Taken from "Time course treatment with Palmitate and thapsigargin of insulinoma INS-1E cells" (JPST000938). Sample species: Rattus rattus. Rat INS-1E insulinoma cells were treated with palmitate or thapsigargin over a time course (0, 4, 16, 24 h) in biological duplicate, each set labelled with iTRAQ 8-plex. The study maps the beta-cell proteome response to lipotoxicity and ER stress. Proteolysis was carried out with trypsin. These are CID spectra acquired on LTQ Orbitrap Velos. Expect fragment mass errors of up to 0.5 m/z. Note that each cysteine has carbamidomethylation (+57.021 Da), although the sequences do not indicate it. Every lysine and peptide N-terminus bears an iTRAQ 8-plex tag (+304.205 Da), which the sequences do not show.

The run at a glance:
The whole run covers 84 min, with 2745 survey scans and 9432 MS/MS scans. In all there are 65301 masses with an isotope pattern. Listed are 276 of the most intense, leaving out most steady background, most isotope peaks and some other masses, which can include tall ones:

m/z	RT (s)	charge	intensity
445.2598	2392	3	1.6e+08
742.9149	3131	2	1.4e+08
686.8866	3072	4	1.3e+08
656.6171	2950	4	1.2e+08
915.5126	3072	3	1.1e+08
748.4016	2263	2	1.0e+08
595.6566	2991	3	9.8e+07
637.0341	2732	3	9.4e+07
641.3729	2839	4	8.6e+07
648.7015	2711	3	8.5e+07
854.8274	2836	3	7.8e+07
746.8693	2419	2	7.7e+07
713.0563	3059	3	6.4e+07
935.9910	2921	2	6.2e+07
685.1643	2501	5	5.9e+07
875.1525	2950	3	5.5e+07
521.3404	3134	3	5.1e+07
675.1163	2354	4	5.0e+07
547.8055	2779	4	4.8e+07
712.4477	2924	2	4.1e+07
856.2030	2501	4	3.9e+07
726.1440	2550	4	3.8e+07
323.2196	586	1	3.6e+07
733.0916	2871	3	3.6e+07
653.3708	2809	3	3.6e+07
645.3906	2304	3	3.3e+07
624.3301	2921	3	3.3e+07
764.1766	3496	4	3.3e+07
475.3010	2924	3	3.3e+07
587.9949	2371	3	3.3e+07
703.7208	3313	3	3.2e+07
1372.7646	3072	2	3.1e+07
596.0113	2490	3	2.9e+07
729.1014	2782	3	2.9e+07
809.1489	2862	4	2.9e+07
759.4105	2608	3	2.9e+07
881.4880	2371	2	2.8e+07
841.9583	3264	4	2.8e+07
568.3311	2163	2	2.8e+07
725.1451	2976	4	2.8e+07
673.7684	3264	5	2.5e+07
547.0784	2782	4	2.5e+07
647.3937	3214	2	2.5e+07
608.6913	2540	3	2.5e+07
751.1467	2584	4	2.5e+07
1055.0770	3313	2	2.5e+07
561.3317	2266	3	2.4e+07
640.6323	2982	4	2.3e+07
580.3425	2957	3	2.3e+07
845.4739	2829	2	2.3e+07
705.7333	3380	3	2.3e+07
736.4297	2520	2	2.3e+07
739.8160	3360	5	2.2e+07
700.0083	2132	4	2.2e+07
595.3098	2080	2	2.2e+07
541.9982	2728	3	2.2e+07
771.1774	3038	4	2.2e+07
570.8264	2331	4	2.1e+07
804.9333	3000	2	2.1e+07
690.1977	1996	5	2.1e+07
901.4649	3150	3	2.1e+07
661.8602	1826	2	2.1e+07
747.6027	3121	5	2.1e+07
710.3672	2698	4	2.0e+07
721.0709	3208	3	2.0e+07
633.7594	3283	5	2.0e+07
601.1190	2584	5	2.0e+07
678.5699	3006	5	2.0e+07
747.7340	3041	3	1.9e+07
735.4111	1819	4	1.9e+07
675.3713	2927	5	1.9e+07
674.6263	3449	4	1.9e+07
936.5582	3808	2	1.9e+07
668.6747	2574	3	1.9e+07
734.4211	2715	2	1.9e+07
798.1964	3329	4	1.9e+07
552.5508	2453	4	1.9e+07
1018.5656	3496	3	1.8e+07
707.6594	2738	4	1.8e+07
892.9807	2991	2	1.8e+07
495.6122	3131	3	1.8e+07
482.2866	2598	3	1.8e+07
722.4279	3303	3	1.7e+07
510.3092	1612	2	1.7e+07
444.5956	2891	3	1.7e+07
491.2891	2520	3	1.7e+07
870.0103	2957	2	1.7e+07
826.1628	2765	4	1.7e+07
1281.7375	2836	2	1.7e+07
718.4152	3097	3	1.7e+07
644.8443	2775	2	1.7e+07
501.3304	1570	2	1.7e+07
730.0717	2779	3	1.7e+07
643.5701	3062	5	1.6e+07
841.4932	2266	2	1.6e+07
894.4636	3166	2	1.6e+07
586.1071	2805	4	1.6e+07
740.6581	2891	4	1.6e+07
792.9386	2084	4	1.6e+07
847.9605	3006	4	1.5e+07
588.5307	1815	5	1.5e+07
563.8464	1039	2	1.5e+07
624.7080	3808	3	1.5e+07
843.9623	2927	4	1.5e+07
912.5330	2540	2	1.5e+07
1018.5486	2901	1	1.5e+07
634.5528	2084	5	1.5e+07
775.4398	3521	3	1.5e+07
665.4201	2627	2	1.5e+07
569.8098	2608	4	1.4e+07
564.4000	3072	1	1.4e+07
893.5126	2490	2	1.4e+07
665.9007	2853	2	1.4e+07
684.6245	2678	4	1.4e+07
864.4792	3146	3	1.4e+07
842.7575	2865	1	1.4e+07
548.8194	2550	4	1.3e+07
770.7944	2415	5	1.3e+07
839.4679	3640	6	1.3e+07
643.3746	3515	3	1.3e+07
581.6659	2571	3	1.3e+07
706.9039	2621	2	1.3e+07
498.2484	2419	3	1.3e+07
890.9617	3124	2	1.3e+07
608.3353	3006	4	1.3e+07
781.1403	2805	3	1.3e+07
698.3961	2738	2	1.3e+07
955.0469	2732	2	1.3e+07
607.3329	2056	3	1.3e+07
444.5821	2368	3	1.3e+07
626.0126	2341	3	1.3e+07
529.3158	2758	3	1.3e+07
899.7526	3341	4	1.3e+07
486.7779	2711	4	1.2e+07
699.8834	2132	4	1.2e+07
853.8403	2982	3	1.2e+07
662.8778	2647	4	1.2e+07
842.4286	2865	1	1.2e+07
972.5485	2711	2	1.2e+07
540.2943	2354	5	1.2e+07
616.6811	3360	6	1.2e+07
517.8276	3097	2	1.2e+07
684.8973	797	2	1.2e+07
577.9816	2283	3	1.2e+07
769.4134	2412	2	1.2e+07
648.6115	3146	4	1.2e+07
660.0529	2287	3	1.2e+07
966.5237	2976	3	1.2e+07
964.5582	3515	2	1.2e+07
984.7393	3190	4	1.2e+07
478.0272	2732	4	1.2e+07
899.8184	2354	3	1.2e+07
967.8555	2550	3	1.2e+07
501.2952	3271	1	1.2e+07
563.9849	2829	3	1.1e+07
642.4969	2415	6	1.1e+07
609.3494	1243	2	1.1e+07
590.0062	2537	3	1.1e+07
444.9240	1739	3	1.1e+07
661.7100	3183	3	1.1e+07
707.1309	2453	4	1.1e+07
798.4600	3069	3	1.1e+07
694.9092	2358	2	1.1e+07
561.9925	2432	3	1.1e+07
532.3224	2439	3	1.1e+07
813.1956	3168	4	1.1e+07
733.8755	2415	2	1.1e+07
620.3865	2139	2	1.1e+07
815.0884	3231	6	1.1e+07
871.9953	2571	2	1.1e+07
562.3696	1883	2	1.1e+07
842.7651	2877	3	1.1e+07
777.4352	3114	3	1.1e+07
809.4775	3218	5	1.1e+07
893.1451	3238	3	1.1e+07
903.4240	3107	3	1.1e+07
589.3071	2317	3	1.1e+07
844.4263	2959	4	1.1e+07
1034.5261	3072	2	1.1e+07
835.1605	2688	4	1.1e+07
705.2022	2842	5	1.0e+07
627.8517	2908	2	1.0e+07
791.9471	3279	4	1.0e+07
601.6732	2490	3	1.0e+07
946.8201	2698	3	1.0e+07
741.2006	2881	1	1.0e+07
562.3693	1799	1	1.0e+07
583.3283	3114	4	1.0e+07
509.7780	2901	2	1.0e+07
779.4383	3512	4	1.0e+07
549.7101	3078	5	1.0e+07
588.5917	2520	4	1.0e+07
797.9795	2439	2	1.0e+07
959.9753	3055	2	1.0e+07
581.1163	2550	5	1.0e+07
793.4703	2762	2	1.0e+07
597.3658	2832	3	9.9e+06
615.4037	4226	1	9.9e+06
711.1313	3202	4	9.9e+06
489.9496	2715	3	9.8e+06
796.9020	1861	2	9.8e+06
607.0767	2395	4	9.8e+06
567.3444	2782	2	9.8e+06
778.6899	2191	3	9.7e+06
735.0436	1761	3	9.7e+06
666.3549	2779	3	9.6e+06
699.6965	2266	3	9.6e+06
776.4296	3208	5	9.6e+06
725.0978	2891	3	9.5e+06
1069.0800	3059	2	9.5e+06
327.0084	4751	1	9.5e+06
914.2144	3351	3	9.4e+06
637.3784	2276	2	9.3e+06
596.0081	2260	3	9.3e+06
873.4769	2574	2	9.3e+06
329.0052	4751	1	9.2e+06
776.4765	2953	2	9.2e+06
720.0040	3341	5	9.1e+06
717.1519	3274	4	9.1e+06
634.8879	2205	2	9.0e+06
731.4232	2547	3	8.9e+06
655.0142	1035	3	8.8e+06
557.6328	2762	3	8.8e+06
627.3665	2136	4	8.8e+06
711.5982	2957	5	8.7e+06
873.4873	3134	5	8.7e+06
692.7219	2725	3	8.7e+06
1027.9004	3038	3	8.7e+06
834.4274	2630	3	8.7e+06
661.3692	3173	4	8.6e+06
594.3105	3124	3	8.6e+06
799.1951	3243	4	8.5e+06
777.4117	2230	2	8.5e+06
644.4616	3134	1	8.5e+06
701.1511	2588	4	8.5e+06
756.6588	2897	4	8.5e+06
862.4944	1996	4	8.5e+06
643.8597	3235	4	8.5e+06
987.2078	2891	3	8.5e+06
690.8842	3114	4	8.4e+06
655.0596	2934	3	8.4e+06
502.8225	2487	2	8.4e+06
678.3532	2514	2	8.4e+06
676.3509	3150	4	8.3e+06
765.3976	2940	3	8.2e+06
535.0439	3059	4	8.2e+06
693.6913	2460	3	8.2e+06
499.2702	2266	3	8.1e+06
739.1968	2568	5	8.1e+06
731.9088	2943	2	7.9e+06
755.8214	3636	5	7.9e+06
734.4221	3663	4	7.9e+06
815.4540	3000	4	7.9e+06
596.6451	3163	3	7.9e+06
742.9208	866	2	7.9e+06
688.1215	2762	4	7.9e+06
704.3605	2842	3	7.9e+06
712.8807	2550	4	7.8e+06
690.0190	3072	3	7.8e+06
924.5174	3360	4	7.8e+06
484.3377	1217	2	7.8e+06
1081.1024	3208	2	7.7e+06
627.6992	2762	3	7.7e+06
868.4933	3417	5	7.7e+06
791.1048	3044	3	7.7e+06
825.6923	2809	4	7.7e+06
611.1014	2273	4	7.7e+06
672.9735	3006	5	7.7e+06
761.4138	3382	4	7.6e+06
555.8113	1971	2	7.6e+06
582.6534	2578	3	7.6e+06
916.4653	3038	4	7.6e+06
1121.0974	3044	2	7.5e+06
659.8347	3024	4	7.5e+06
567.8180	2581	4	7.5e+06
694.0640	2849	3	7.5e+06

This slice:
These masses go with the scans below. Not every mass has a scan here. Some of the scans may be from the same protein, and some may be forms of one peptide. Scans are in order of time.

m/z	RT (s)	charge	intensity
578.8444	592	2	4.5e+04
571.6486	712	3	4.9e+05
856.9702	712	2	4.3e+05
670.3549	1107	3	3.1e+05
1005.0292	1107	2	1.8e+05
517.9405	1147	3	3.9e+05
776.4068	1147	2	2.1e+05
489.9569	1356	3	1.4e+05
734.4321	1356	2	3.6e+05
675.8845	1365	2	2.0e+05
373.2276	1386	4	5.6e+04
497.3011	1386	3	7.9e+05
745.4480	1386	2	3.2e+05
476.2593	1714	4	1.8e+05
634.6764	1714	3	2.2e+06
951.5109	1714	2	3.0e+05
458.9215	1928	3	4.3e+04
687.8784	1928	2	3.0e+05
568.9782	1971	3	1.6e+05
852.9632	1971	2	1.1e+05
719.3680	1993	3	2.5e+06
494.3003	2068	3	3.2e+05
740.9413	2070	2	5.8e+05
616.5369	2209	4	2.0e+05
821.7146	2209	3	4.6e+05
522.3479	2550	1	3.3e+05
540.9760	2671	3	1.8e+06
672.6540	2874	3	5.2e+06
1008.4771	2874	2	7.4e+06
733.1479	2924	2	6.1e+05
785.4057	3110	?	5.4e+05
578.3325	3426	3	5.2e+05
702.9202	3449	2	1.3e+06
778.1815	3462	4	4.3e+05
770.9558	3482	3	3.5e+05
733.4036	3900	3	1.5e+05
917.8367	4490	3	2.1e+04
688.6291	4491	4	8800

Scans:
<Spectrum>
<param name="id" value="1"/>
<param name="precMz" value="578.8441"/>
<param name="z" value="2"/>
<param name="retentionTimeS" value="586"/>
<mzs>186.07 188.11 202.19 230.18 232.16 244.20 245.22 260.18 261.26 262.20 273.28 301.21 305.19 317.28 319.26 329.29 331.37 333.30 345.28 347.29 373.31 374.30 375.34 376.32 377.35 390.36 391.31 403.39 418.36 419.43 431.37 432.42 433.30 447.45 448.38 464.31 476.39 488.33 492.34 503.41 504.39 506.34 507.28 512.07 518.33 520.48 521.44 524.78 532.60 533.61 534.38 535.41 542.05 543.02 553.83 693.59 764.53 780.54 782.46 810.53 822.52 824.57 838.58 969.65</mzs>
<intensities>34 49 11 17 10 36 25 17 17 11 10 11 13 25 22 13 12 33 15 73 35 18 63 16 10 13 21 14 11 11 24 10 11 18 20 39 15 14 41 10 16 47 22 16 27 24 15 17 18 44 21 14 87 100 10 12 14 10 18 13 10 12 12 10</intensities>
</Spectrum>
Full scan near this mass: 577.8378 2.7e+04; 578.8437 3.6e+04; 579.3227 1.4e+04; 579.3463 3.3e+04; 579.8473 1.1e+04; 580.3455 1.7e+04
Matched peaks: none made
Top candidate: no peptide assigned

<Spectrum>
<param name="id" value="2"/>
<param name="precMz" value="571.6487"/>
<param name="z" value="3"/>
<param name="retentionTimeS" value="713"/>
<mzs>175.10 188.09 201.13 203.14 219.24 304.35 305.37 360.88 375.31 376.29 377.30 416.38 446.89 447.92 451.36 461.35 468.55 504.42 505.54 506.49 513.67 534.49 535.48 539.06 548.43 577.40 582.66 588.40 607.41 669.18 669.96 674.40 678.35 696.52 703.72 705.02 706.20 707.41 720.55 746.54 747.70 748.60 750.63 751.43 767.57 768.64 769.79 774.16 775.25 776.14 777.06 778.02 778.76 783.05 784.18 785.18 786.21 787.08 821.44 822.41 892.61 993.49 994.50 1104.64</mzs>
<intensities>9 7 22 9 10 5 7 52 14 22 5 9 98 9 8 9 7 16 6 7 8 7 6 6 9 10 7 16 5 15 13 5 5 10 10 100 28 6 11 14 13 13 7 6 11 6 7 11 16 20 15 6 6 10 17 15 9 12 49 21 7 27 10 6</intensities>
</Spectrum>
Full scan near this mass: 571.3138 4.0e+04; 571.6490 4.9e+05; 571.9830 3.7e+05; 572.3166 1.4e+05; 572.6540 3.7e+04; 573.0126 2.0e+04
Matched peaks:
* 175.10 = y1
* 607.41 = y2
* 304.35 = y2^2
* 720.55 = y3
* 360.88 = y3^2
* 892.61 = y5
* 446.89 = y5^2
* 504.42 = y6^2
* 376.29 = b1
* 577.40 = b3
* 821.44 = b5
* 993.49 = b7
* 377.30 = b1 13C
* 822.41 = b5 13C
* 994.50 = b7 13C
Top candidate: ASNEDGDIKR
Confidence: 0.99
Lower-ranked matches: none in contention
From: SUMO-activating enzyme subunit 2 (Uba2, B1WC32, Rattus norvegicus)

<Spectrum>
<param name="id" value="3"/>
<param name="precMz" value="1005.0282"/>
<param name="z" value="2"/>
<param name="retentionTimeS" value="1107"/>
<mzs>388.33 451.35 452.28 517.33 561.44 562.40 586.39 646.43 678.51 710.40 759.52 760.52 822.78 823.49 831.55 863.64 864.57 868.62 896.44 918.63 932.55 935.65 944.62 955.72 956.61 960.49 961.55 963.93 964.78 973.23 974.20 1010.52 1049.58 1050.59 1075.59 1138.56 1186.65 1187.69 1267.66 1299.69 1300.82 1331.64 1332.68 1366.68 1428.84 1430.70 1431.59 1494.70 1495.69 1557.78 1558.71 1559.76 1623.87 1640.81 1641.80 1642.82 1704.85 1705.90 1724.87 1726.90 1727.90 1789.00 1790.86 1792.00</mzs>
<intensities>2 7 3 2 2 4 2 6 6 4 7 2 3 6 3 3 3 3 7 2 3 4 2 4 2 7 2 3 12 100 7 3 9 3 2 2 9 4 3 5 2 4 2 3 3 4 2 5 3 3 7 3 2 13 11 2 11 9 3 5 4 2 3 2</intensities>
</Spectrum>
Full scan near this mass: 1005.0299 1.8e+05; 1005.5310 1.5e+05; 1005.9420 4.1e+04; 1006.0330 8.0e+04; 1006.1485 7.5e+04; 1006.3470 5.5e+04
Matched peaks:
* 451.35 = y1
* 678.51 = y3
* 935.65 = y5
* 1049.58 = y6
* 1186.65 = y7
* 1299.69 = y8
* 1428.84 = y9
* 1557.78 = y10
* 452.28 = b1
* 710.40 = b3
* 823.49 = b4
* 960.49 = b5
* 1331.64 = b8
* 1430.70 = b9
* 1558.71 = b10
* 561.44 = y2-18
* 562.40 = y2-17
* 918.63 = y5-17
* 932.55 = a5
* 961.55 = b5 13C
* 1050.59 = y6 13C
* 1187.69 = y7 13C
* 1300.82 = y8 13C
* 1332.68 = b8 13C
* 1431.59 = b9 13C
* 1559.76 = b10 13C
Top candidate: M[Oxidation]EELHNQEVQK
Confidence: 0.99
Lower-ranked matches: none in contention
From: Non-POU domain-containing octamer-binding protein (Nono, Q5FVM4, Rattus norvegicus)

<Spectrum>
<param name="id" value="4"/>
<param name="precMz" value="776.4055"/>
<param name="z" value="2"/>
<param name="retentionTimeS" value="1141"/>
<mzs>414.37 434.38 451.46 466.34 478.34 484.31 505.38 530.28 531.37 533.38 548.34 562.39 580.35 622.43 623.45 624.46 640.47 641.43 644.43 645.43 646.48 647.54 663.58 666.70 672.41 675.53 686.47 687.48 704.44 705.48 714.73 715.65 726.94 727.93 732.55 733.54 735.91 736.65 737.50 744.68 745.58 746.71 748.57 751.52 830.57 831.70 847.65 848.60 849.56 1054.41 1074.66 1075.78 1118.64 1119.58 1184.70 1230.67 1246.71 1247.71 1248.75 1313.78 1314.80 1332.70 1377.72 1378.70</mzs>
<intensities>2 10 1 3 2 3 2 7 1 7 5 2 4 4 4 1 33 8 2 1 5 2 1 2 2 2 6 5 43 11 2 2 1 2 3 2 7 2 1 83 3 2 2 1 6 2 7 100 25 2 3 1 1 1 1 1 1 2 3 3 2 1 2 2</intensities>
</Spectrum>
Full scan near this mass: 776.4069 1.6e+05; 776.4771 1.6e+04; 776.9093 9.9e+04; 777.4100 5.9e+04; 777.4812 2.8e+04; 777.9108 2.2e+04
Matched peaks:
* 478.34 = y3
* 704.44 = y5
* 434.38 = b1
* 533.38 = b2
* 646.48 = b3
* 733.54 = b4
* 848.60 = b5
* 1074.66 = b7
* 1377.72 = b9
* 686.47 = y5-18
* 715.65 = b4-18
* 830.57 = b5-18
* 647.54 = b3 13C
* 831.70 = b5-18 13C
* 849.56 = b5 13C
* 1075.78 = b7 13C
* 1378.70 = b9 13C
Top candidate: EVLSDPEM[Oxidation]RR
Confidence: 0.99
Lower-ranked matches: none in contention
From: DnaJ homolog subfamily C member 3 (Dnajc3, Q9R0T3, Rattus norvegicus)

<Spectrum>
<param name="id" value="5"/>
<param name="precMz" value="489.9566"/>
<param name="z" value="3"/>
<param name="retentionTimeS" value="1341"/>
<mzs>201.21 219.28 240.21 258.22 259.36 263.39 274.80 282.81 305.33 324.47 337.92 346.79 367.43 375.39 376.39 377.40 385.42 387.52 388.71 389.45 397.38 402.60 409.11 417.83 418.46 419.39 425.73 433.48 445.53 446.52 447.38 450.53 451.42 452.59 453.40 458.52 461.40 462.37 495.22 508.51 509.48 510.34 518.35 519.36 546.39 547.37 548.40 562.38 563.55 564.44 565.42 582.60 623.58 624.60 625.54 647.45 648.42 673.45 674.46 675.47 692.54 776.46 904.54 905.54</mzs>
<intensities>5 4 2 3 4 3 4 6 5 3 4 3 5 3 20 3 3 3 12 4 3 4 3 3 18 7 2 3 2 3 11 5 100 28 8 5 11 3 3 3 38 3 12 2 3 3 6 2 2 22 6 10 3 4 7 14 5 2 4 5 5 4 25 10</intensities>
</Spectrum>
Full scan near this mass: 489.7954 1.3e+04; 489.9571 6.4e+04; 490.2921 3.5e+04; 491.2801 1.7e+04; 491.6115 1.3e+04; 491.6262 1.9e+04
Matched peaks:
* 451.42 = y1
* 564.44 = y2
* 692.54 = y3
* 376.39 = b1
* 447.38 = b2
* 518.35 = b3
* 647.45 = b4
* 776.46 = b5
* 388.71 = b5^2
* 904.54 = b6
* 509.48 = b7^2
* 675.47 = y3-17
* 377.40 = b1 13C
* 452.59 = y1 13C
* 519.36 = b3 13C
* 565.42 = y2 13C
* 648.42 = b4 13C
* 905.54 = b6 13C
Top candidate: AAAEEQIK
Confidence: 0.99
Lower-ranked matches: none in contention
From: Importin 9 (Ipo9, D4A857, Rattus norvegicus)

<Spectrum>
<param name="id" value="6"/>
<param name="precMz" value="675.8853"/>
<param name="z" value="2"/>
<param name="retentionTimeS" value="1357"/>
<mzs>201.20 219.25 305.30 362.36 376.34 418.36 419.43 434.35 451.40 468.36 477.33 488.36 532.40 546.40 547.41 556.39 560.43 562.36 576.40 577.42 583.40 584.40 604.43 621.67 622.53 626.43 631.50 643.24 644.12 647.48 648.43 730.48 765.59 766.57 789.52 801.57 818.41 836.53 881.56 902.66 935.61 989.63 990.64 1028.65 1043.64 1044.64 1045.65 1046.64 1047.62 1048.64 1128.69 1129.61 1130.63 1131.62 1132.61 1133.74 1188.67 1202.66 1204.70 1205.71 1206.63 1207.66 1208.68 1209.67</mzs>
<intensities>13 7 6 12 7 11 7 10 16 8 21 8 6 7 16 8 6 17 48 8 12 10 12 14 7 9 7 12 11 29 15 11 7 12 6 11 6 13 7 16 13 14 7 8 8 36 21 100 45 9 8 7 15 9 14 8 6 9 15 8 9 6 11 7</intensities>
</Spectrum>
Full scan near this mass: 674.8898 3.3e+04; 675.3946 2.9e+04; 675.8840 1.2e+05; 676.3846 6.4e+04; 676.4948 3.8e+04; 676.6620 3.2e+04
Matched peaks:
* 730.48 = y6
* 801.57 = y7
* 902.66 = y8
* 989.63 = y9
* 362.36 = b1
* 836.53 = b6
* 935.61 = b7
* 626.43 = y5-17
* 532.40 = b3-18
* 604.43 = b4-17
* 818.41 = b6-18
* 990.64 = y9 13C
Top candidate: GSTASQVLQR
Confidence: 0.90
Lower-ranked matches: none in contention
From: Solute carrier family 25 member 3 (Slc25a3, P16036, Rattus norvegicus)

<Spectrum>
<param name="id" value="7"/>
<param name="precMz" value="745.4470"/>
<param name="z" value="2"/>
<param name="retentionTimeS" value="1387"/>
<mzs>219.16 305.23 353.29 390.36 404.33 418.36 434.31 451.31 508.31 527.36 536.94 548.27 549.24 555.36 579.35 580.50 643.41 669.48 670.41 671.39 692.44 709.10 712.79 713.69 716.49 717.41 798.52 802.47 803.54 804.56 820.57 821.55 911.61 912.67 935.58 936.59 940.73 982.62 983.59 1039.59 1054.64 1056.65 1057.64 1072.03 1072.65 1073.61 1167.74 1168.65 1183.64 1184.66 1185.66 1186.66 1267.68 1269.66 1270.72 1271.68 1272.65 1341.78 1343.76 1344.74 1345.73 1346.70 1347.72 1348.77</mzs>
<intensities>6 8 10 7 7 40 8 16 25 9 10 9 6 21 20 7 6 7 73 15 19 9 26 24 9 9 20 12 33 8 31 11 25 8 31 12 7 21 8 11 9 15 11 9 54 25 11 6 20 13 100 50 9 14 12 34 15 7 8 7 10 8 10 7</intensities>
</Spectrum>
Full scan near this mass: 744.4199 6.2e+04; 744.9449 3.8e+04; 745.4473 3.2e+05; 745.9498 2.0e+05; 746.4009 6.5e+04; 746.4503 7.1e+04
Matched peaks:
* 451.31 = y1
* 508.31 = y2
* 579.35 = y3
* 692.44 = y4
* 820.57 = y5
* 935.58 = y6
* 1072.65 = y7
* 536.94 = y7^2
* 418.36 = b1
* 555.36 = b2
* 670.41 = b3
* 798.52 = b4
* 911.61 = b5
* 982.62 = b6
* 1039.59 = b7
* 434.31 = y1-17
* 803.54 = y5-17
* 1054.64 = y7-18
* 390.36 = a1
* 527.36 = a2
* 580.50 = y3 13C
* 671.39 = b3 13C
* 804.56 = y5-17 13C
* 821.55 = y5 13C
* 912.67 = b5 13C
* 936.59 = y6 13C
* 983.59 = b6 13C
* 1073.61 = y7 13C
Top candidate: LHDQLAGK
Confidence: 0.99
Lower-ranked matches: none in contention
From: Phosphatidylethanolamine-binding protein 1 (Pebp1, P31044, Rattus norvegicus)

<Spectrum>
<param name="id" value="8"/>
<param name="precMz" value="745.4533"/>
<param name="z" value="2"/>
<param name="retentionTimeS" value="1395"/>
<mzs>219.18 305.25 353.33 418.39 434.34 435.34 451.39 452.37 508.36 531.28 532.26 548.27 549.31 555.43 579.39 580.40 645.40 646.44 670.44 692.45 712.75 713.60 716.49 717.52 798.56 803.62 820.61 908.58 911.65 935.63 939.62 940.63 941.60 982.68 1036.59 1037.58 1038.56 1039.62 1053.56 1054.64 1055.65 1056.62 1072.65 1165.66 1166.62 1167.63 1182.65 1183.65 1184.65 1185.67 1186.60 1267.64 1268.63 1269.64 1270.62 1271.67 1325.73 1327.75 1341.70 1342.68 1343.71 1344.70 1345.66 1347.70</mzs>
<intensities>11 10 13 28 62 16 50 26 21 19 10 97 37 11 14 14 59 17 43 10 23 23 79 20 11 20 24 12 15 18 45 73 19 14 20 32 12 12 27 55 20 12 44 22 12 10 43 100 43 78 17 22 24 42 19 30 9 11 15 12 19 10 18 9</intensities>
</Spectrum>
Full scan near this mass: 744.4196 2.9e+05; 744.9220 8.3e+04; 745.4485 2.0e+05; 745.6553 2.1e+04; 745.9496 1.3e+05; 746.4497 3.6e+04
Same precursor as scan 7 and at about the same time. The peaks in common include scan 7's b6, y1, y2, y3, y4, y5, y6 and y7.
Matched peaks:
* 451.39 = y1
* 508.36 = y2
* 579.39 = y3
* 692.45 = y4
* 820.61 = y5
* 935.63 = y6
* 1072.65 = y7
* 418.39 = b1
* 555.43 = b2
* 670.44 = b3
* 798.56 = b4
* 911.65 = b5
* 982.68 = b6
* 434.34 = y1-17
* 435.34 = y1-17 13C
Top candidate: LHDQLAGK
Confidence: 0.99
Lower-ranked matches: none in contention
From: Phosphatidylethanolamine-binding protein 1 (Pebp1, P31044, Rattus norvegicus)

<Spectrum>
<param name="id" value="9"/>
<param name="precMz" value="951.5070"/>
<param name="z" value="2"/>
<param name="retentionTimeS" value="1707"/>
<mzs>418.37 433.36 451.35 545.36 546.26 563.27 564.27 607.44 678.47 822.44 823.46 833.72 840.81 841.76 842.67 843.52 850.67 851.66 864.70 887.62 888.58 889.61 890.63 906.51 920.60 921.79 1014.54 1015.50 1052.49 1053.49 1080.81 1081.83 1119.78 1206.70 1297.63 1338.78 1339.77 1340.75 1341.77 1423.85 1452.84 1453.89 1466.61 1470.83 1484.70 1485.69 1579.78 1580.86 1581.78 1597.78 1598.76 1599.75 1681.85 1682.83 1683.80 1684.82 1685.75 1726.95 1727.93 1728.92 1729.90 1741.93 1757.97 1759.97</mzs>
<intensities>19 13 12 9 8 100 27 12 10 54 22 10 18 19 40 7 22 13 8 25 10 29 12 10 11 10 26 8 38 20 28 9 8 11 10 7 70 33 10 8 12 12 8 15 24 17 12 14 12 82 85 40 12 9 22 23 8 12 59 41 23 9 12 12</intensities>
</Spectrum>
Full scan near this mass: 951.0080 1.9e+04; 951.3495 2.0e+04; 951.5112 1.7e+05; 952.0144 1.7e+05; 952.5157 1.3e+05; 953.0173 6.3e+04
Matched peaks:
* 563.27 = y4
* 678.47 = y5
* 822.44 = y7
* 1052.49 = y9
* 1484.70 = y10
* 418.37 = b1
* 850.67 = b2
* 1080.81 = b4
* 1339.77 = b7
* 1452.84 = b8
* 1727.93 = b10
* 864.70 = b10^2
* 545.36 = y4-18
* 833.72 = b2-17
* 1119.78 = b5-18
* 1206.70 = b6-18
* 564.27 = y4 13C
* 823.46 = y7 13C
* 851.66 = b2 13C
* 1053.49 = y9 13C
* 1081.83 = b4 13C
* 1340.75 = b7 13C
* 1453.89 = b8 13C
* 1485.69 = y10 13C
* 1728.92 = b10 13C
Top candidate: LKTEGSDLCDR
Confidence: 0.99
Lower-ranked matches: none in contention
From: Dolichyl-diphosphooligosaccharide--protein glycosyltransferase subunit 1 (Rpn1, P07153, Rattus norvegicus)

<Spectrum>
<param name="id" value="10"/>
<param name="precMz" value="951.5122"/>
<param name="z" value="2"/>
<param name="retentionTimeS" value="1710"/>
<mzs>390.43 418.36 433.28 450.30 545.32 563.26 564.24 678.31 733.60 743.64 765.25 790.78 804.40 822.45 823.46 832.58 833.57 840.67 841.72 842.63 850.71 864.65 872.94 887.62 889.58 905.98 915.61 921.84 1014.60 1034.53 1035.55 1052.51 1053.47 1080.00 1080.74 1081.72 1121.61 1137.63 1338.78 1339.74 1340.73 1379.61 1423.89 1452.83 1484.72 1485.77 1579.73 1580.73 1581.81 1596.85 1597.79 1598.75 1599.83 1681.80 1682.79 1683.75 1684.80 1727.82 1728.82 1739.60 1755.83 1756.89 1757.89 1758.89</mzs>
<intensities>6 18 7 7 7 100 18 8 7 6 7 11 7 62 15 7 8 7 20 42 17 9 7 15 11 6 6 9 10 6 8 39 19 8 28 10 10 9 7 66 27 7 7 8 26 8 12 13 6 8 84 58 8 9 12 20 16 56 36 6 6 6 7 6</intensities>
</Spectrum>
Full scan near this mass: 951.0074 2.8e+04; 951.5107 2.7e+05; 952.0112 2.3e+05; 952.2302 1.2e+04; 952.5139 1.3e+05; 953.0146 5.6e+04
The same precursor as scan 9 and at about the same time. The peaks in common include scan 9's b8, b10, b10^2, y4, y5, y7, y9 and y10.
Matched peaks:
* 450.30 = y3
* 563.26 = y4
* 678.31 = y5
* 765.25 = y6
* 822.45 = y7
* 1052.51 = y9
* 1484.72 = y10
* 418.36 = b1
* 850.71 = b2
* 1080.74 = b4
* 1137.63 = b5
* 1339.74 = b7
* 1452.83 = b8
* 1727.82 = b10
* 864.65 = b10^2
* 433.28 = y3-17
* 545.32 = y4-18
* 804.40 = y7-18
* 1034.53 = y9-18
* 1035.55 = y9-17
* 832.58 = b2-18
* 833.57 = b2-17
* 390.43 = a1
* 564.24 = y4 13C
* 823.46 = y7 13C
* 1053.47 = y9 13C
* 1081.72 = b4 13C
* 1340.73 = b7 13C
* 1485.77 = y10 13C
* 1728.82 = b10 13C
Top candidate: LKTEGSDLCDR
Confidence: 0.99
Lower-ranked matches: none in contention
From: Dolichyl-diphosphooligosaccharide--protein glycosyltransferase subunit 1 (Rpn1, P07153, Rattus norvegicus)

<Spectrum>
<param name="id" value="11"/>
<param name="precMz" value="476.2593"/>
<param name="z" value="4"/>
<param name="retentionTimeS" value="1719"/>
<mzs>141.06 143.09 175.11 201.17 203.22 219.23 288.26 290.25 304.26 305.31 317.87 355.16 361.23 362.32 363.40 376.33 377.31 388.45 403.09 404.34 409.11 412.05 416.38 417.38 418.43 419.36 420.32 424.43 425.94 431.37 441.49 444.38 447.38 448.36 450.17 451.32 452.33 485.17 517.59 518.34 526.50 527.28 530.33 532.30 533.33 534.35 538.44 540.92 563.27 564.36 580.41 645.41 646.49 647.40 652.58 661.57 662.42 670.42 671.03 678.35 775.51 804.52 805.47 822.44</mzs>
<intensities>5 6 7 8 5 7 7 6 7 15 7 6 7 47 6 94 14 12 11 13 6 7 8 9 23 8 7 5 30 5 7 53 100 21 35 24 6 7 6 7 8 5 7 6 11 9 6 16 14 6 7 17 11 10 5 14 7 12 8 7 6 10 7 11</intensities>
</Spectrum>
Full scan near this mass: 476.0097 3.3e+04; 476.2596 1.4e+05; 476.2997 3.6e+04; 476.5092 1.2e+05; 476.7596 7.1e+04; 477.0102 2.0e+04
The same neutral mass as scan 10, in a different charge state and at about the same time. The peaks in common include that scan's b1, y3, y4, y5 and y7.
Matched peaks:
* 175.11 = y1
* 290.25 = y2
* 450.17 = y3
* 563.27 = y4
* 678.35 = y5
* 822.44 = y7
* 418.43 = b1
* 425.94 = b2^2
* 540.92 = b4^2
* 670.42 = b7^2
* 661.57 = b7-18^2
* 419.36 = b1 13C
* 564.36 = y4 13C
Top candidate: LKTEGSDLCDR
Confidence: 0.99
Lower-ranked matches: none in contention
From: Dolichyl-diphosphooligosaccharide--protein glycosyltransferase subunit 1 (Rpn1, P07153, Rattus norvegicus)

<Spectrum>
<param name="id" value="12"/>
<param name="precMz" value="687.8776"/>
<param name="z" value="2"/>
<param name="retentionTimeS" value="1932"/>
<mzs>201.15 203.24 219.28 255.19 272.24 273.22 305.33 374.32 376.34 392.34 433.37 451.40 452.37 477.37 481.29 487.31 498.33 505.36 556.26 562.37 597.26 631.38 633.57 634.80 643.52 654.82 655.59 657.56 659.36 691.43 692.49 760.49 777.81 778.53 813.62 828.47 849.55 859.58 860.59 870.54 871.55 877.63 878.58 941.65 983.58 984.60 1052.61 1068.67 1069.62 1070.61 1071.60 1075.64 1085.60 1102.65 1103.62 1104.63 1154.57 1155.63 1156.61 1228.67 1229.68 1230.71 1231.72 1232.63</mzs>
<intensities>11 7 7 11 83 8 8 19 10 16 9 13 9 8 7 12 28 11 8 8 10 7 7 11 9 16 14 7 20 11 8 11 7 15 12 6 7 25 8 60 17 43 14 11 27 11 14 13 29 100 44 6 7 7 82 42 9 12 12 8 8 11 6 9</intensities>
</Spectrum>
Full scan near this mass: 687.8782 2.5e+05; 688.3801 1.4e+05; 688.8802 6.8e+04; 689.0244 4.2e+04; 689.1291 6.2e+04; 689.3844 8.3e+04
Matched peaks:
* 272.24 = y2
* 498.33 = y4
* 813.62 = y7
* 870.54 = y8
* 983.58 = y9
* 392.34 = b1
* 505.36 = b2
* 562.37 = b3
* 691.43 = b4
* 778.53 = b5
* 877.63 = b6
* 1103.62 = b8
* 255.19 = y2-17
* 481.29 = y4-17
* 487.31 = b2-18
* 760.49 = b5-18
* 859.58 = b6-18
* 1085.60 = b8-18
* 477.37 = a2
* 849.55 = a6
* 1075.64 = a8
* 860.59 = b6-18 13C
* 871.55 = y8 13C
* 878.58 = b6 13C
* 984.60 = y9 13C
* 1104.63 = b8 13C
Top candidate: SIGESVPEPR
Confidence: 0.99
Lower-ranked matches: none in contention
From: Mannose-1-phosphate guanylyltransferase catalytic subunit beta (Gmppb, A6I329, Rattus norvegicus)

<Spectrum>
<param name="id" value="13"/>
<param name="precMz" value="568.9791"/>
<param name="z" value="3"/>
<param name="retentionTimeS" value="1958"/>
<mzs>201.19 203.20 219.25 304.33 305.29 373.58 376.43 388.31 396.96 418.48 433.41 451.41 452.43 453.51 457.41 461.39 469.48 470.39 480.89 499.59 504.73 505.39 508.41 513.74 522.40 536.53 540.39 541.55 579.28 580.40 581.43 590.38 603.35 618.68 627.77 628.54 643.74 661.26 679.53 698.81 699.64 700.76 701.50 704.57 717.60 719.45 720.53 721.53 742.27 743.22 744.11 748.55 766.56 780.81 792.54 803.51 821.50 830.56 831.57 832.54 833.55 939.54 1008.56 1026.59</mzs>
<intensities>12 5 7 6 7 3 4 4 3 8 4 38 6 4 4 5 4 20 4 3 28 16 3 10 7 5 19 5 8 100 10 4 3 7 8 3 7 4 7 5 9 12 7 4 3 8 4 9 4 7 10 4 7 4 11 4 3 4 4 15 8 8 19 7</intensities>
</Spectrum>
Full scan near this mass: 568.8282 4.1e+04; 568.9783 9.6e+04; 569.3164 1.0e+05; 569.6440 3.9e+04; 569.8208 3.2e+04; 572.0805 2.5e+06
Matched peaks:
* 451.41 = y1
* 580.40 = y2
* 679.53 = y3
* 766.56 = y4
* 457.41 = y5^2
* 505.39 = b2
* 721.53 = b4
* 792.54 = b5
* 939.54 = b6
* 470.39 = b6^2
* 1026.59 = b7
* 513.74 = b7^2
* 627.77 = b9^2
* 433.41 = y1-18
* 748.55 = y4-18
* 1008.56 = b7-18
* 504.73 = b7-18^2
* 452.43 = y1 13C
* 581.43 = y2 13C
Top candidate: SLSEAM[Oxidation]SVEK
Confidence: 0.99
Lower-ranked matches: none in contention
From: Parafibromin (Cdc73, F2Z3T0, Rattus norvegicus)

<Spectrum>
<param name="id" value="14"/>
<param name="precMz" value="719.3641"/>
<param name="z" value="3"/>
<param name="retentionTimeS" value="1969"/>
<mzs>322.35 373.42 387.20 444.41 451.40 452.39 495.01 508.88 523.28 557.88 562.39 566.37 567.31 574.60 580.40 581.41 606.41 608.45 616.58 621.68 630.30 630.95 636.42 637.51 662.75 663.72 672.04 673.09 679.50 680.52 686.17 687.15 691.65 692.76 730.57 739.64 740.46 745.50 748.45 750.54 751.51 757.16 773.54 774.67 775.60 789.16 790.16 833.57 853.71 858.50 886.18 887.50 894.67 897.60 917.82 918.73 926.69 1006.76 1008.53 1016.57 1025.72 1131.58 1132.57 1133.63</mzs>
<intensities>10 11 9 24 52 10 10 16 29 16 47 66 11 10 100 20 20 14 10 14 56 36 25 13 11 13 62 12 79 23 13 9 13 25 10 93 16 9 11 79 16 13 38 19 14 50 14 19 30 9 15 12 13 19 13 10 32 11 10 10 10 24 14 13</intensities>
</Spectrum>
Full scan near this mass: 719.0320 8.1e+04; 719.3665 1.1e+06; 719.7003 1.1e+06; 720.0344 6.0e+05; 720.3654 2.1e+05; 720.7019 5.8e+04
Matched peaks:
* 451.40 = y1
* 580.40 = y2
* 679.50 = y3
* 750.54 = y4
* 897.60 = y5
* 1025.72 = y6
* 523.28 = b1
* 636.42 = b2
* 773.54 = b3
* 887.50 = b4
* 444.41 = b4^2
* 1016.57 = b5
* 508.88 = b5^2
* 1131.58 = b6
* 566.37 = b6^2
* 630.30 = b7^2
* 739.64 = b9^2
* 789.16 = b10^2
* 853.71 = b11^2
* 730.57 = b9-18^2
* 608.45 = a2
* 745.50 = a3
* 452.39 = y1 13C
* 581.41 = y2 13C
* 637.51 = b2 13C
* 680.52 = y3 13C
* 751.51 = y4 13C
* 774.67 = b3 13C
* 1132.57 = b6 13C
Top candidate: W[Dioxidation]LHNEDQM[Oxidation]AVEK
Confidence: 0.90
Lower-ranked matches: none in contention
From: Transaldolase (Taldo1, Q9EQS0, Rattus norvegicus)

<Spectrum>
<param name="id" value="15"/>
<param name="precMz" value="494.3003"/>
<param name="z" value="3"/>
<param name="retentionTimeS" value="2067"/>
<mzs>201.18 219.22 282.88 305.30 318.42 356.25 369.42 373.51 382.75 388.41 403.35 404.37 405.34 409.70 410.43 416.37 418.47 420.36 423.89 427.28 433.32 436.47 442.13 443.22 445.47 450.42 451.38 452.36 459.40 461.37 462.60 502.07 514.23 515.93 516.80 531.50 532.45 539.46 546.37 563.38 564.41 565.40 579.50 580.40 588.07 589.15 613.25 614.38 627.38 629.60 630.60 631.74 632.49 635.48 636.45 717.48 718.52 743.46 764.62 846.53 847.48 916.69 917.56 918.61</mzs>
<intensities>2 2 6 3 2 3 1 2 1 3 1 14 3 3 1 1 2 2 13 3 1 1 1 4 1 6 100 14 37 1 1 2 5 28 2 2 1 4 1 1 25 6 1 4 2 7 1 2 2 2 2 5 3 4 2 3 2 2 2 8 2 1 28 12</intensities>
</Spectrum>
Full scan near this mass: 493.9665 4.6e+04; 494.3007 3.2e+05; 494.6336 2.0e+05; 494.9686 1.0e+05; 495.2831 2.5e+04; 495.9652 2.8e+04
Matched peaks:
* 451.38 = y1
* 564.41 = y2
* 282.88 = y2^2
* 635.48 = y3
* 539.46 = y7^2
* 404.37 = b1
* 717.48 = b4
* 846.53 = b5
* 423.89 = b5^2
* 917.56 = b6
* 459.40 = b6^2
* 515.93 = b7^2
* 450.42 = b6-18^2
* 405.34 = b1 13C
* 452.36 = y1 13C
* 565.40 = y2 13C
* 636.45 = y3 13C
* 718.52 = b4 13C
* 847.48 = b5 13C
* 918.61 = b6 13C
Top candidate: VSPEEAIK
Confidence: 0.99
Lower-ranked matches: none in contention
From: Eukaryotic translation initiation factor 2 subunit 1 (Eif2s1, P68101, Rattus norvegicus)

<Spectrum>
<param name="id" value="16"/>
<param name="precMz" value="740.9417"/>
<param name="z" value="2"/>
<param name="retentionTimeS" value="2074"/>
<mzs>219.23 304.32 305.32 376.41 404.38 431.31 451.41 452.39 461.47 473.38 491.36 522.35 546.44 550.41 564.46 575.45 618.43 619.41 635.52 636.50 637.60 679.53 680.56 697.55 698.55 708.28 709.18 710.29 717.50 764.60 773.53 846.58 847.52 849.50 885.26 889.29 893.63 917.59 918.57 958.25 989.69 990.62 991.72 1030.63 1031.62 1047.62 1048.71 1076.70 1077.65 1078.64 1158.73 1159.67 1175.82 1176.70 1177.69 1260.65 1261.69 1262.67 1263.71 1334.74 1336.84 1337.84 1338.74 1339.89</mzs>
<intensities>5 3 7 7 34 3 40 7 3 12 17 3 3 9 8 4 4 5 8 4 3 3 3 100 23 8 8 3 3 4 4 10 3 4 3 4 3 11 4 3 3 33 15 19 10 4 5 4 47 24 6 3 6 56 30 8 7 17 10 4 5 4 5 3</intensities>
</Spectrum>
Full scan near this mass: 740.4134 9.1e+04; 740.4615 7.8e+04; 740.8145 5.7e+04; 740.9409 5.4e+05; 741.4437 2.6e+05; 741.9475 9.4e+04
Same neutral mass as scan 15, at another charge and at about the same time. The peaks in common include scan 15's b1, b4, b5, b6, y1, y2 and y3.
Matched peaks:
* 451.41 = y1
* 564.46 = y2
* 635.52 = y3
* 764.60 = y4
* 893.63 = y5
* 990.62 = y6
* 1077.65 = y7
* 404.38 = b1
* 491.36 = b2
* 717.50 = b4
* 846.58 = b5
* 917.59 = b6
* 1030.63 = b7
* 546.44 = y2-18
* 618.43 = y3-17
* 473.38 = b2-18
* 376.41 = a1
* 452.39 = y1 13C
* 636.50 = y3 13C
* 847.52 = b5 13C
* 918.57 = b6 13C
* 991.72 = y6 13C
* 1031.62 = b7 13C
* 1078.64 = y7 13C
Top candidate: VSPEEAIK
Confidence: 0.99
Lower-ranked matches: none in contention
From: Eukaryotic translation initiation factor 2 subunit 1 (Eif2s1, P68101, Rattus norvegicus)

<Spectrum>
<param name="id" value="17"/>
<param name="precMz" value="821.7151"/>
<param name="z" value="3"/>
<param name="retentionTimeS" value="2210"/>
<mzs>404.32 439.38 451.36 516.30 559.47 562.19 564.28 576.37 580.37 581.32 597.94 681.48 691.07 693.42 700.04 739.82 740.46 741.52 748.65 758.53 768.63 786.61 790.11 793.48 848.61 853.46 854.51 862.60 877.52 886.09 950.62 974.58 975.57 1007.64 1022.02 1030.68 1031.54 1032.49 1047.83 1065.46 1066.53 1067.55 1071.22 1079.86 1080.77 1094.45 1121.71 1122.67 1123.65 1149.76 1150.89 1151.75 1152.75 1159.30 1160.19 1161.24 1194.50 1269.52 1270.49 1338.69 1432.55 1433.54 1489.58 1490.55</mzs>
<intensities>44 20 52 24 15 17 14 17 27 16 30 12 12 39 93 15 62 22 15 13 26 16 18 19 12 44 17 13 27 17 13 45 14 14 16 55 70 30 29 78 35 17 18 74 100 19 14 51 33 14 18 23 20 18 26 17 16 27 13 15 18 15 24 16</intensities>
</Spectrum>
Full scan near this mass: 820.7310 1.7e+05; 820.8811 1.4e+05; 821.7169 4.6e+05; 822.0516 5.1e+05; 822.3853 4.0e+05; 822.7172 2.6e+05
Matched peaks:
* 451.36 = y1
* 580.37 = y2
* 740.46 = y3
* 877.52 = y4
* 439.38 = y4^2
* 974.58 = y5
* 1031.54 = y6
* 516.30 = y6^2
* 1194.50 = y7
* 597.94 = y7^2
* 700.04 = y9^2
* 886.09 = y12^2
* 1030.68 = y14^2
* 404.32 = b1
* 564.28 = b2
* 693.42 = b3
* 853.46 = b4
* 1065.46 = b6
* 1269.52 = b8
* 1432.55 = b9
* 1489.58 = b10
* 862.60 = b12^2
* 691.07 = y9-18^2
* 950.62 = y13^2 or b5
* 741.52 = y3 13C
* 854.51 = b4 13C
* 975.57 = y5 13C
* 1032.49 = y6 13C
* 1066.53 = b6 13C
* 1270.49 = b8 13C
* 1433.54 = b9 13C
* 1490.55 = b10 13C
Top candidate: VCECPDGFYGPHCEK
Confidence: 0.99
Lower-ranked matches: none in contention
From: Wnt inhibitory factor 1 (Wif1, Q6IN38, Rattus norvegicus)

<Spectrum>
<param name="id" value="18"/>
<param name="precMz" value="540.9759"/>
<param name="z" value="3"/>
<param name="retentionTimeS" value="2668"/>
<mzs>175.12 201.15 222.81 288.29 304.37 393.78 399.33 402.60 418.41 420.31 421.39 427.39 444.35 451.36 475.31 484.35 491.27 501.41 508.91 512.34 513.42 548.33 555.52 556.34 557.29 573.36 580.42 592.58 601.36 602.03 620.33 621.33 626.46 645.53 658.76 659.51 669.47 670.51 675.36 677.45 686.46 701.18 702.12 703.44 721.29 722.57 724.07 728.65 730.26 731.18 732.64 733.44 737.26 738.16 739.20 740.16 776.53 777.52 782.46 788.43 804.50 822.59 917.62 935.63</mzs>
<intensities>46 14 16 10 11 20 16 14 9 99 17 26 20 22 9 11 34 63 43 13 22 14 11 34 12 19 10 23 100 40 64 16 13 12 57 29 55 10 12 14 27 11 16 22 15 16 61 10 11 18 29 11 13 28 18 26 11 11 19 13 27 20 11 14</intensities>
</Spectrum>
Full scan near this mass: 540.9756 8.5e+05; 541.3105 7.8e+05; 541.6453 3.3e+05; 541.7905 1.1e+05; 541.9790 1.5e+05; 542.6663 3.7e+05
Matched peaks:
* 175.12 = y1
* 444.35 = y3
* 222.81 = y3^2
* 573.36 = y4
* 686.46 = y5
* 501.41 = y8^2
* 601.36 = y10^2
* 420.31 = b1
* 491.27 = b2
* 620.33 = b3
* 721.29 = b4
* 724.07 = b10^2
* 556.34 = y4-17
* 421.39 = b1 13C
* 557.29 = y4-17 13C
* 621.33 = b3 13C
Top candidate: DAETTLLELRR
Confidence: 0.99
Lower-ranked matches: none in contention
From: Keratin, type I cytoskeletal 18 (Krt18, Q5BJY9, Rattus norvegicus) (or a close relative)

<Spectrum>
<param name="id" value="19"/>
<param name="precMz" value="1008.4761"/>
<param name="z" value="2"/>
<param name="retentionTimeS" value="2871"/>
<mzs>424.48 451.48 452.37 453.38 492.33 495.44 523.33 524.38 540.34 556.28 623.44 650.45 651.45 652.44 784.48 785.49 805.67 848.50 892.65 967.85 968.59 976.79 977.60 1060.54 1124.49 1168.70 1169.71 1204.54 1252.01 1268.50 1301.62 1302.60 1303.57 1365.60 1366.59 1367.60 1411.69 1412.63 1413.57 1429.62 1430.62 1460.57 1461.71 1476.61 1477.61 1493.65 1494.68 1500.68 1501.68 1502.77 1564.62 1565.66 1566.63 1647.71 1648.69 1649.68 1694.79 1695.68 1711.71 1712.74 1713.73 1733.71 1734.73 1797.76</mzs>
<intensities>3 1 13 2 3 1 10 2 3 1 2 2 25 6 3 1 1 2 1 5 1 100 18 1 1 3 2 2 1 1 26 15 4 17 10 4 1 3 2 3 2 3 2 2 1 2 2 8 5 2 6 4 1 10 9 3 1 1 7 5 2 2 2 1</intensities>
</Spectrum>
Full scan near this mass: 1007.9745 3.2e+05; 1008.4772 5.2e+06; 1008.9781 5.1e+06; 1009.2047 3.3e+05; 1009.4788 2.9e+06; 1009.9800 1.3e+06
Matched peaks:
* 556.28 = y4
* 848.50 = y6
* 1365.60 = y11
* 1493.65 = y12
* 1564.62 = y13
* 452.37 = b1
* 523.33 = b2
* 651.45 = b3
* 1168.70 = b8
* 1460.57 = b10
* 1694.79 = b12
* 424.48 = a1
* 623.44 = a3
* 453.38 = b1 13C
* 524.38 = b2 13C
* 652.44 = b3 13C
* 1169.71 = b8 13C
* 1366.59 = y11 13C
* 1461.71 = b10 13C
* 1494.68 = y12 13C
* 1565.66 = y13 13C
* 1695.68 = b12 13C
Top candidate: FAQPGSFEYEYAM[Oxidation]R
Confidence: 0.99
Lower-ranked matches: none in contention
From: Non-POU domain-containing octamer-binding protein (Nono, Q5FVM4, Rattus norvegicus)

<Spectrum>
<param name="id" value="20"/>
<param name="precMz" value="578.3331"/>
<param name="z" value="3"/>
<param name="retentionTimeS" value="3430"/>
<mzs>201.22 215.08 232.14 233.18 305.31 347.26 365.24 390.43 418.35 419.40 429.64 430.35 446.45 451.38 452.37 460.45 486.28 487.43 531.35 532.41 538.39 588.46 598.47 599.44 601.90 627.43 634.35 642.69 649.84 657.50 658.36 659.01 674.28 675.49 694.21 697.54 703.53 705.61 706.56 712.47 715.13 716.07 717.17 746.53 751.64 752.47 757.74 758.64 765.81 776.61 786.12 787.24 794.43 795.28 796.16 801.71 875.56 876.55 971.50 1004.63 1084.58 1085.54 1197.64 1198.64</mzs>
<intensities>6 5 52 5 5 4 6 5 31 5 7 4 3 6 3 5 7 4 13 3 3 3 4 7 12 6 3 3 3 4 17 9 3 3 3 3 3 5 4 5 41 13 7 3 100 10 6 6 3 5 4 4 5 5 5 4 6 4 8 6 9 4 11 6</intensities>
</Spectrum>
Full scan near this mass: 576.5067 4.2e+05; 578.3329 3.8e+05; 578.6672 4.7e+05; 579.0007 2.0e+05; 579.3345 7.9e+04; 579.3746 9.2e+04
Matched peaks:
* 232.14 = y2
* 347.26 = y3
* 365.24 = y6^2
* 601.90 = y11^2
* 658.36 = y12^2
* 418.35 = b1
* 531.35 = b2
* 588.46 = b3
* 675.49 = b4
* 746.53 = b5
* 875.56 = b6
* 1004.63 = b7
* 751.64 = b11^2
* 486.28 = y4-17
* 598.47 = y5-18
* 712.47 = y6-17
* 657.50 = b4-18
* 390.43 = a1
* 419.40 = b1 13C
* 532.41 = b2 13C
* 876.55 = b6 13C
Top candidate: LIGSAEELIRDGR
Confidence: 0.99
Lower-ranked matches: none in contention
From: DnaJ homolog subfamily C member 3 (Dnajc3, Q9R0T3, Rattus norvegicus)

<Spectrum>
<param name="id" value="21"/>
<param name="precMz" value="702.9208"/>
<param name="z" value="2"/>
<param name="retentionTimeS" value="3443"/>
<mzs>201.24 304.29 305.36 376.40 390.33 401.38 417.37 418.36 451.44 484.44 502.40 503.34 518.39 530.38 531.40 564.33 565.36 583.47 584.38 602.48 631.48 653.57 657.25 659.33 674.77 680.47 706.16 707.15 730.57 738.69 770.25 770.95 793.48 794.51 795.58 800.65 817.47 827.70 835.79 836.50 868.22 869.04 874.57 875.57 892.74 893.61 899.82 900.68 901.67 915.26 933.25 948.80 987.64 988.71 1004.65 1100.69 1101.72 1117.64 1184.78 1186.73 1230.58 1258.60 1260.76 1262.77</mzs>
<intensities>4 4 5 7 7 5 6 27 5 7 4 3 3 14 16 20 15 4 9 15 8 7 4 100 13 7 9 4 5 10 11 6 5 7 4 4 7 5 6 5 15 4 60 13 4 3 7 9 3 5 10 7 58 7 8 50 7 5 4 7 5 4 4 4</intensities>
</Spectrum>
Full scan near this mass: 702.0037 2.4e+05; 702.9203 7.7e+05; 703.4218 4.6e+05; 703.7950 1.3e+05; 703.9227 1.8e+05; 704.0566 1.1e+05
Compared with scan 20, the neutral mass is about 328.15 Da lighter. The peaks in common include scan 20's b1, b2, b6 and b7.
Matched peaks:
* 401.38 = y3
* 530.38 = y4
* 659.33 = y5
* 730.57 = y6
* 817.47 = y7
* 874.57 = y8
* 987.64 = y9
* 418.36 = b1
* 531.40 = b2
* 875.57 = b6
* 1004.65 = b7
* 1117.64 = b8
* 1100.69 = b8-17
* 390.33 = a1
* 988.71 = y9 13C
* 1101.72 = b8-17 13C
Top candidate: LIGSAEELIR
Confidence: 0.99
Lower-ranked matches: none in contention
From: DnaJ homolog subfamily C member 3 (Dnajc3, Q9R0T3, Rattus norvegicus)

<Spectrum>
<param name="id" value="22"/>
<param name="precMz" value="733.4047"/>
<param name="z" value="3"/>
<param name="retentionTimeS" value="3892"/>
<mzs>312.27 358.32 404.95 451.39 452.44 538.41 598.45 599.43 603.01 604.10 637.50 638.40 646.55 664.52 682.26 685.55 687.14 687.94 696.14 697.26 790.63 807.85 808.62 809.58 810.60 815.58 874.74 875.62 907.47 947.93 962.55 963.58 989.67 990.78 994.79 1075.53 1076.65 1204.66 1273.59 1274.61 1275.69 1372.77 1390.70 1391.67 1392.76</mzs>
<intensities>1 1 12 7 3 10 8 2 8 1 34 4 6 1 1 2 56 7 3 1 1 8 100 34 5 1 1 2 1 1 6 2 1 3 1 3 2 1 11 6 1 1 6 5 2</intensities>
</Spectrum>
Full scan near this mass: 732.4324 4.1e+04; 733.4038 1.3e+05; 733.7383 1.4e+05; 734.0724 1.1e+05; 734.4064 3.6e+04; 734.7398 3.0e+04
Matched peaks:
* 451.39 = y1
* 598.45 = y2
* 808.62 = y4
* 404.95 = y4^2
* 994.79 = y6
* 599.43 = b2
* 962.55 = b5
* 1075.53 = b6
* 538.41 = b6^2
* 1204.66 = b7
* 603.01 = b7^2
* 646.55 = b8^2
* 1390.70 = b9
* 696.14 = b9^2
* 1273.59 = b8-18
* 637.50 = b8-18^2
* 687.14 = b9-18^2
* 809.58 = y4 13C
* 963.58 = b5 13C
* 1076.65 = b6 13C
* 1274.61 = b8-18 13C
* 1391.67 = b9 13C
Top candidate: M[Oxidation]FESFIESVPLFK
Confidence: 0.99
Lower-ranked matches: none in contention
From: cAMP-dependent protein kinase type II-alpha regulatory subunit (Prkar2a, P12368, Rattus norvegicus)

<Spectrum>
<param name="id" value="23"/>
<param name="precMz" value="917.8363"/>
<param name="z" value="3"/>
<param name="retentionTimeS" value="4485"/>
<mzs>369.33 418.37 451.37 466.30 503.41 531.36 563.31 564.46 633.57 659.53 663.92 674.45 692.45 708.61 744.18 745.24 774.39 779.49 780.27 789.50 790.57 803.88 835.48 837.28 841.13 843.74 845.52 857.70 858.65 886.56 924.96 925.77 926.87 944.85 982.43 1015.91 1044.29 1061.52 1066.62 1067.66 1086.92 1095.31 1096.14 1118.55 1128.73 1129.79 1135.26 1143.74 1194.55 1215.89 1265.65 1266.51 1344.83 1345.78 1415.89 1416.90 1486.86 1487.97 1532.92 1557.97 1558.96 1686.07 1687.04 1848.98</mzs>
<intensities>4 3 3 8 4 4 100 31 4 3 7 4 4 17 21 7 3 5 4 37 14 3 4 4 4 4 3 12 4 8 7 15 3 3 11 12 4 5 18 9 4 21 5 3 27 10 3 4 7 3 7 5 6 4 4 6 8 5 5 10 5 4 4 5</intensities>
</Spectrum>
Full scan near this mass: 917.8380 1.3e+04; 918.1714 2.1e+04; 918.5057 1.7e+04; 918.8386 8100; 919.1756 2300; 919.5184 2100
Matched peaks:
* 369.33 = y3
* 466.30 = y4
* 563.31 = y5
* 692.45 = y6
* 789.50 = y7
* 1066.62 = y9
* 1194.55 = y10
* 1265.65 = y11
* 418.37 = b1
* 531.36 = b2
* 857.70 = b6
* 1128.73 = b9
* 1215.89 = b10
* 1344.83 = b11
* 1415.89 = b12
* 708.61 = b12^2
* 1486.86 = b13
* 744.18 = b13^2
* 1557.97 = b14
* 779.49 = b14^2
* 1686.07 = b15
* 843.74 = b15^2
* 1848.98 = b16
* 924.96 = b16^2
* 982.43 = b17^2
* 1095.31 = b19^2
* 1143.74 = b20^2
* 674.45 = y6-18
* 503.41 = a2
* 564.46 = y5 13C
* 790.57 = y7 13C
* 858.65 = b6 13C
* 1067.66 = y9 13C
* 1129.79 = b9 13C
* 1266.51 = y11 13C
* 1345.78 = b11 13C
* 1487.97 = b13 13C
* 1558.96 = b14 13C
* 1687.04 = b15 13C
Top candidate: ILGGVISAISEAAAQYNPEPPPPR
Confidence: 0.99
Lower-ranked matches: none in contention
From: Calpain small subunit 1 (Capns1, Q64537, Rattus norvegicus)

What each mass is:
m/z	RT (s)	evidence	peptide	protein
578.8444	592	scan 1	unlabelled	-
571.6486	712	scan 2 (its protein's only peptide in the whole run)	ASNEDGDIKR	Uba2 (rests on one peptide)
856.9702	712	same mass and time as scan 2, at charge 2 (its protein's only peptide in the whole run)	ASNEDGDIKR	Uba2 (rests on one peptide)
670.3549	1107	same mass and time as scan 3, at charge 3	M[Oxidation]EELHNQEVQK	Nono
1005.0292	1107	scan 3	M[Oxidation]EELHNQEVQK	Nono
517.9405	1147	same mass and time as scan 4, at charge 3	EVLSDPEM[Oxidation]RR	Dnajc3
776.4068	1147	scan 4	EVLSDPEM[Oxidation]RR	Dnajc3
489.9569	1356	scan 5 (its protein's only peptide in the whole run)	AAAEEQIK	Ipo9 (rests on one peptide)
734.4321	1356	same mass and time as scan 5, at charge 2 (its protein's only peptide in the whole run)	AAAEEQIK	Ipo9 (rests on one peptide)
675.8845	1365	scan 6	GSTASQVLQR	Slc25a3
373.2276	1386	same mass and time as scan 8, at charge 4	LHDQLAGK	Pebp1
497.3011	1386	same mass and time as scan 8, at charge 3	LHDQLAGK	Pebp1
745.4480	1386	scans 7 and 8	LHDQLAGK	Pebp1
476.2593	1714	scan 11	LKTEGSDLCDR	Rpn1
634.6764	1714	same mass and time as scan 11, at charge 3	LKTEGSDLCDR	Rpn1
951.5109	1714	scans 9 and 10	LKTEGSDLCDR	Rpn1
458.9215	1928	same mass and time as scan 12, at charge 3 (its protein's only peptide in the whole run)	SIGESVPEPR	Gmppb (rests on one peptide)
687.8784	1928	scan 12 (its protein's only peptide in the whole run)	SIGESVPEPR	Gmppb (rests on one peptide)
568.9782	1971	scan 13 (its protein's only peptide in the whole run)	SLSEAM[Oxidation]SVEK	Cdc73 (rests on one peptide)
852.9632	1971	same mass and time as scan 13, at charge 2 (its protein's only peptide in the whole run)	SLSEAM[Oxidation]SVEK	Cdc73 (rests on one peptide)
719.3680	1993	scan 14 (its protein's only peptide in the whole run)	W[Dioxidation]LHNEDQM[Oxidation]AVEK	Taldo1 (rests on one peptide)
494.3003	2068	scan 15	VSPEEAIK	Eif2s1
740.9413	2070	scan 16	VSPEEAIK	Eif2s1
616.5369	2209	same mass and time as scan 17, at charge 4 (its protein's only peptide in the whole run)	VCECPDGFYGPHCEK	Wif1 (rests on one peptide)
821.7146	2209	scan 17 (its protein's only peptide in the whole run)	VCECPDGFYGPHCEK	Wif1 (rests on one peptide)
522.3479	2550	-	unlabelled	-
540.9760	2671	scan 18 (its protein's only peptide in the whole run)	DAETTLLELRR	Krt18 (or a close relative) (rests on one peptide)
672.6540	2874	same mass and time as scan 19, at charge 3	FAQPGSFEYEYAM[Oxidation]R	Nono
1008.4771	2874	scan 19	FAQPGSFEYEYAM[Oxidation]R	Nono
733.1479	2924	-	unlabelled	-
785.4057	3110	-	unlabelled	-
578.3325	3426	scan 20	LIGSAEELIRDGR	Dnajc3
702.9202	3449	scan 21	LIGSAEELIR	Dnajc3
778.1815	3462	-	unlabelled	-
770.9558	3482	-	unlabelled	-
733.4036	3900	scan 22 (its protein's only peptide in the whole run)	M[Oxidation]FESFIESVPLFK	Prkar2a (rests on one peptide)
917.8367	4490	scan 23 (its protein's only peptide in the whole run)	ILGGVISAISEAAAQYNPEPPPPR	Capns1 (rests on one peptide)
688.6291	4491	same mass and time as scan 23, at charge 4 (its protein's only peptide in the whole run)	ILGGVISAISEAAAQYNPEPPPPR	Capns1 (rests on one peptide)

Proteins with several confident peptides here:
- Scans 3 and 19: 2 peptides of Non-POU domain-containing octamer-binding protein (Nono, Q5FVM4, Rattus norvegicus). These scans cover residues 262-275 and 331-341 of its 476 residues.
- Scans 4, 20 and 21: 3 peptides of DnaJ homolog subfamily C member 3 (Dnajc3, Q9R0T3, Rattus norvegicus). These scans cover residues 271-283 and 447-456 of its 504 residues.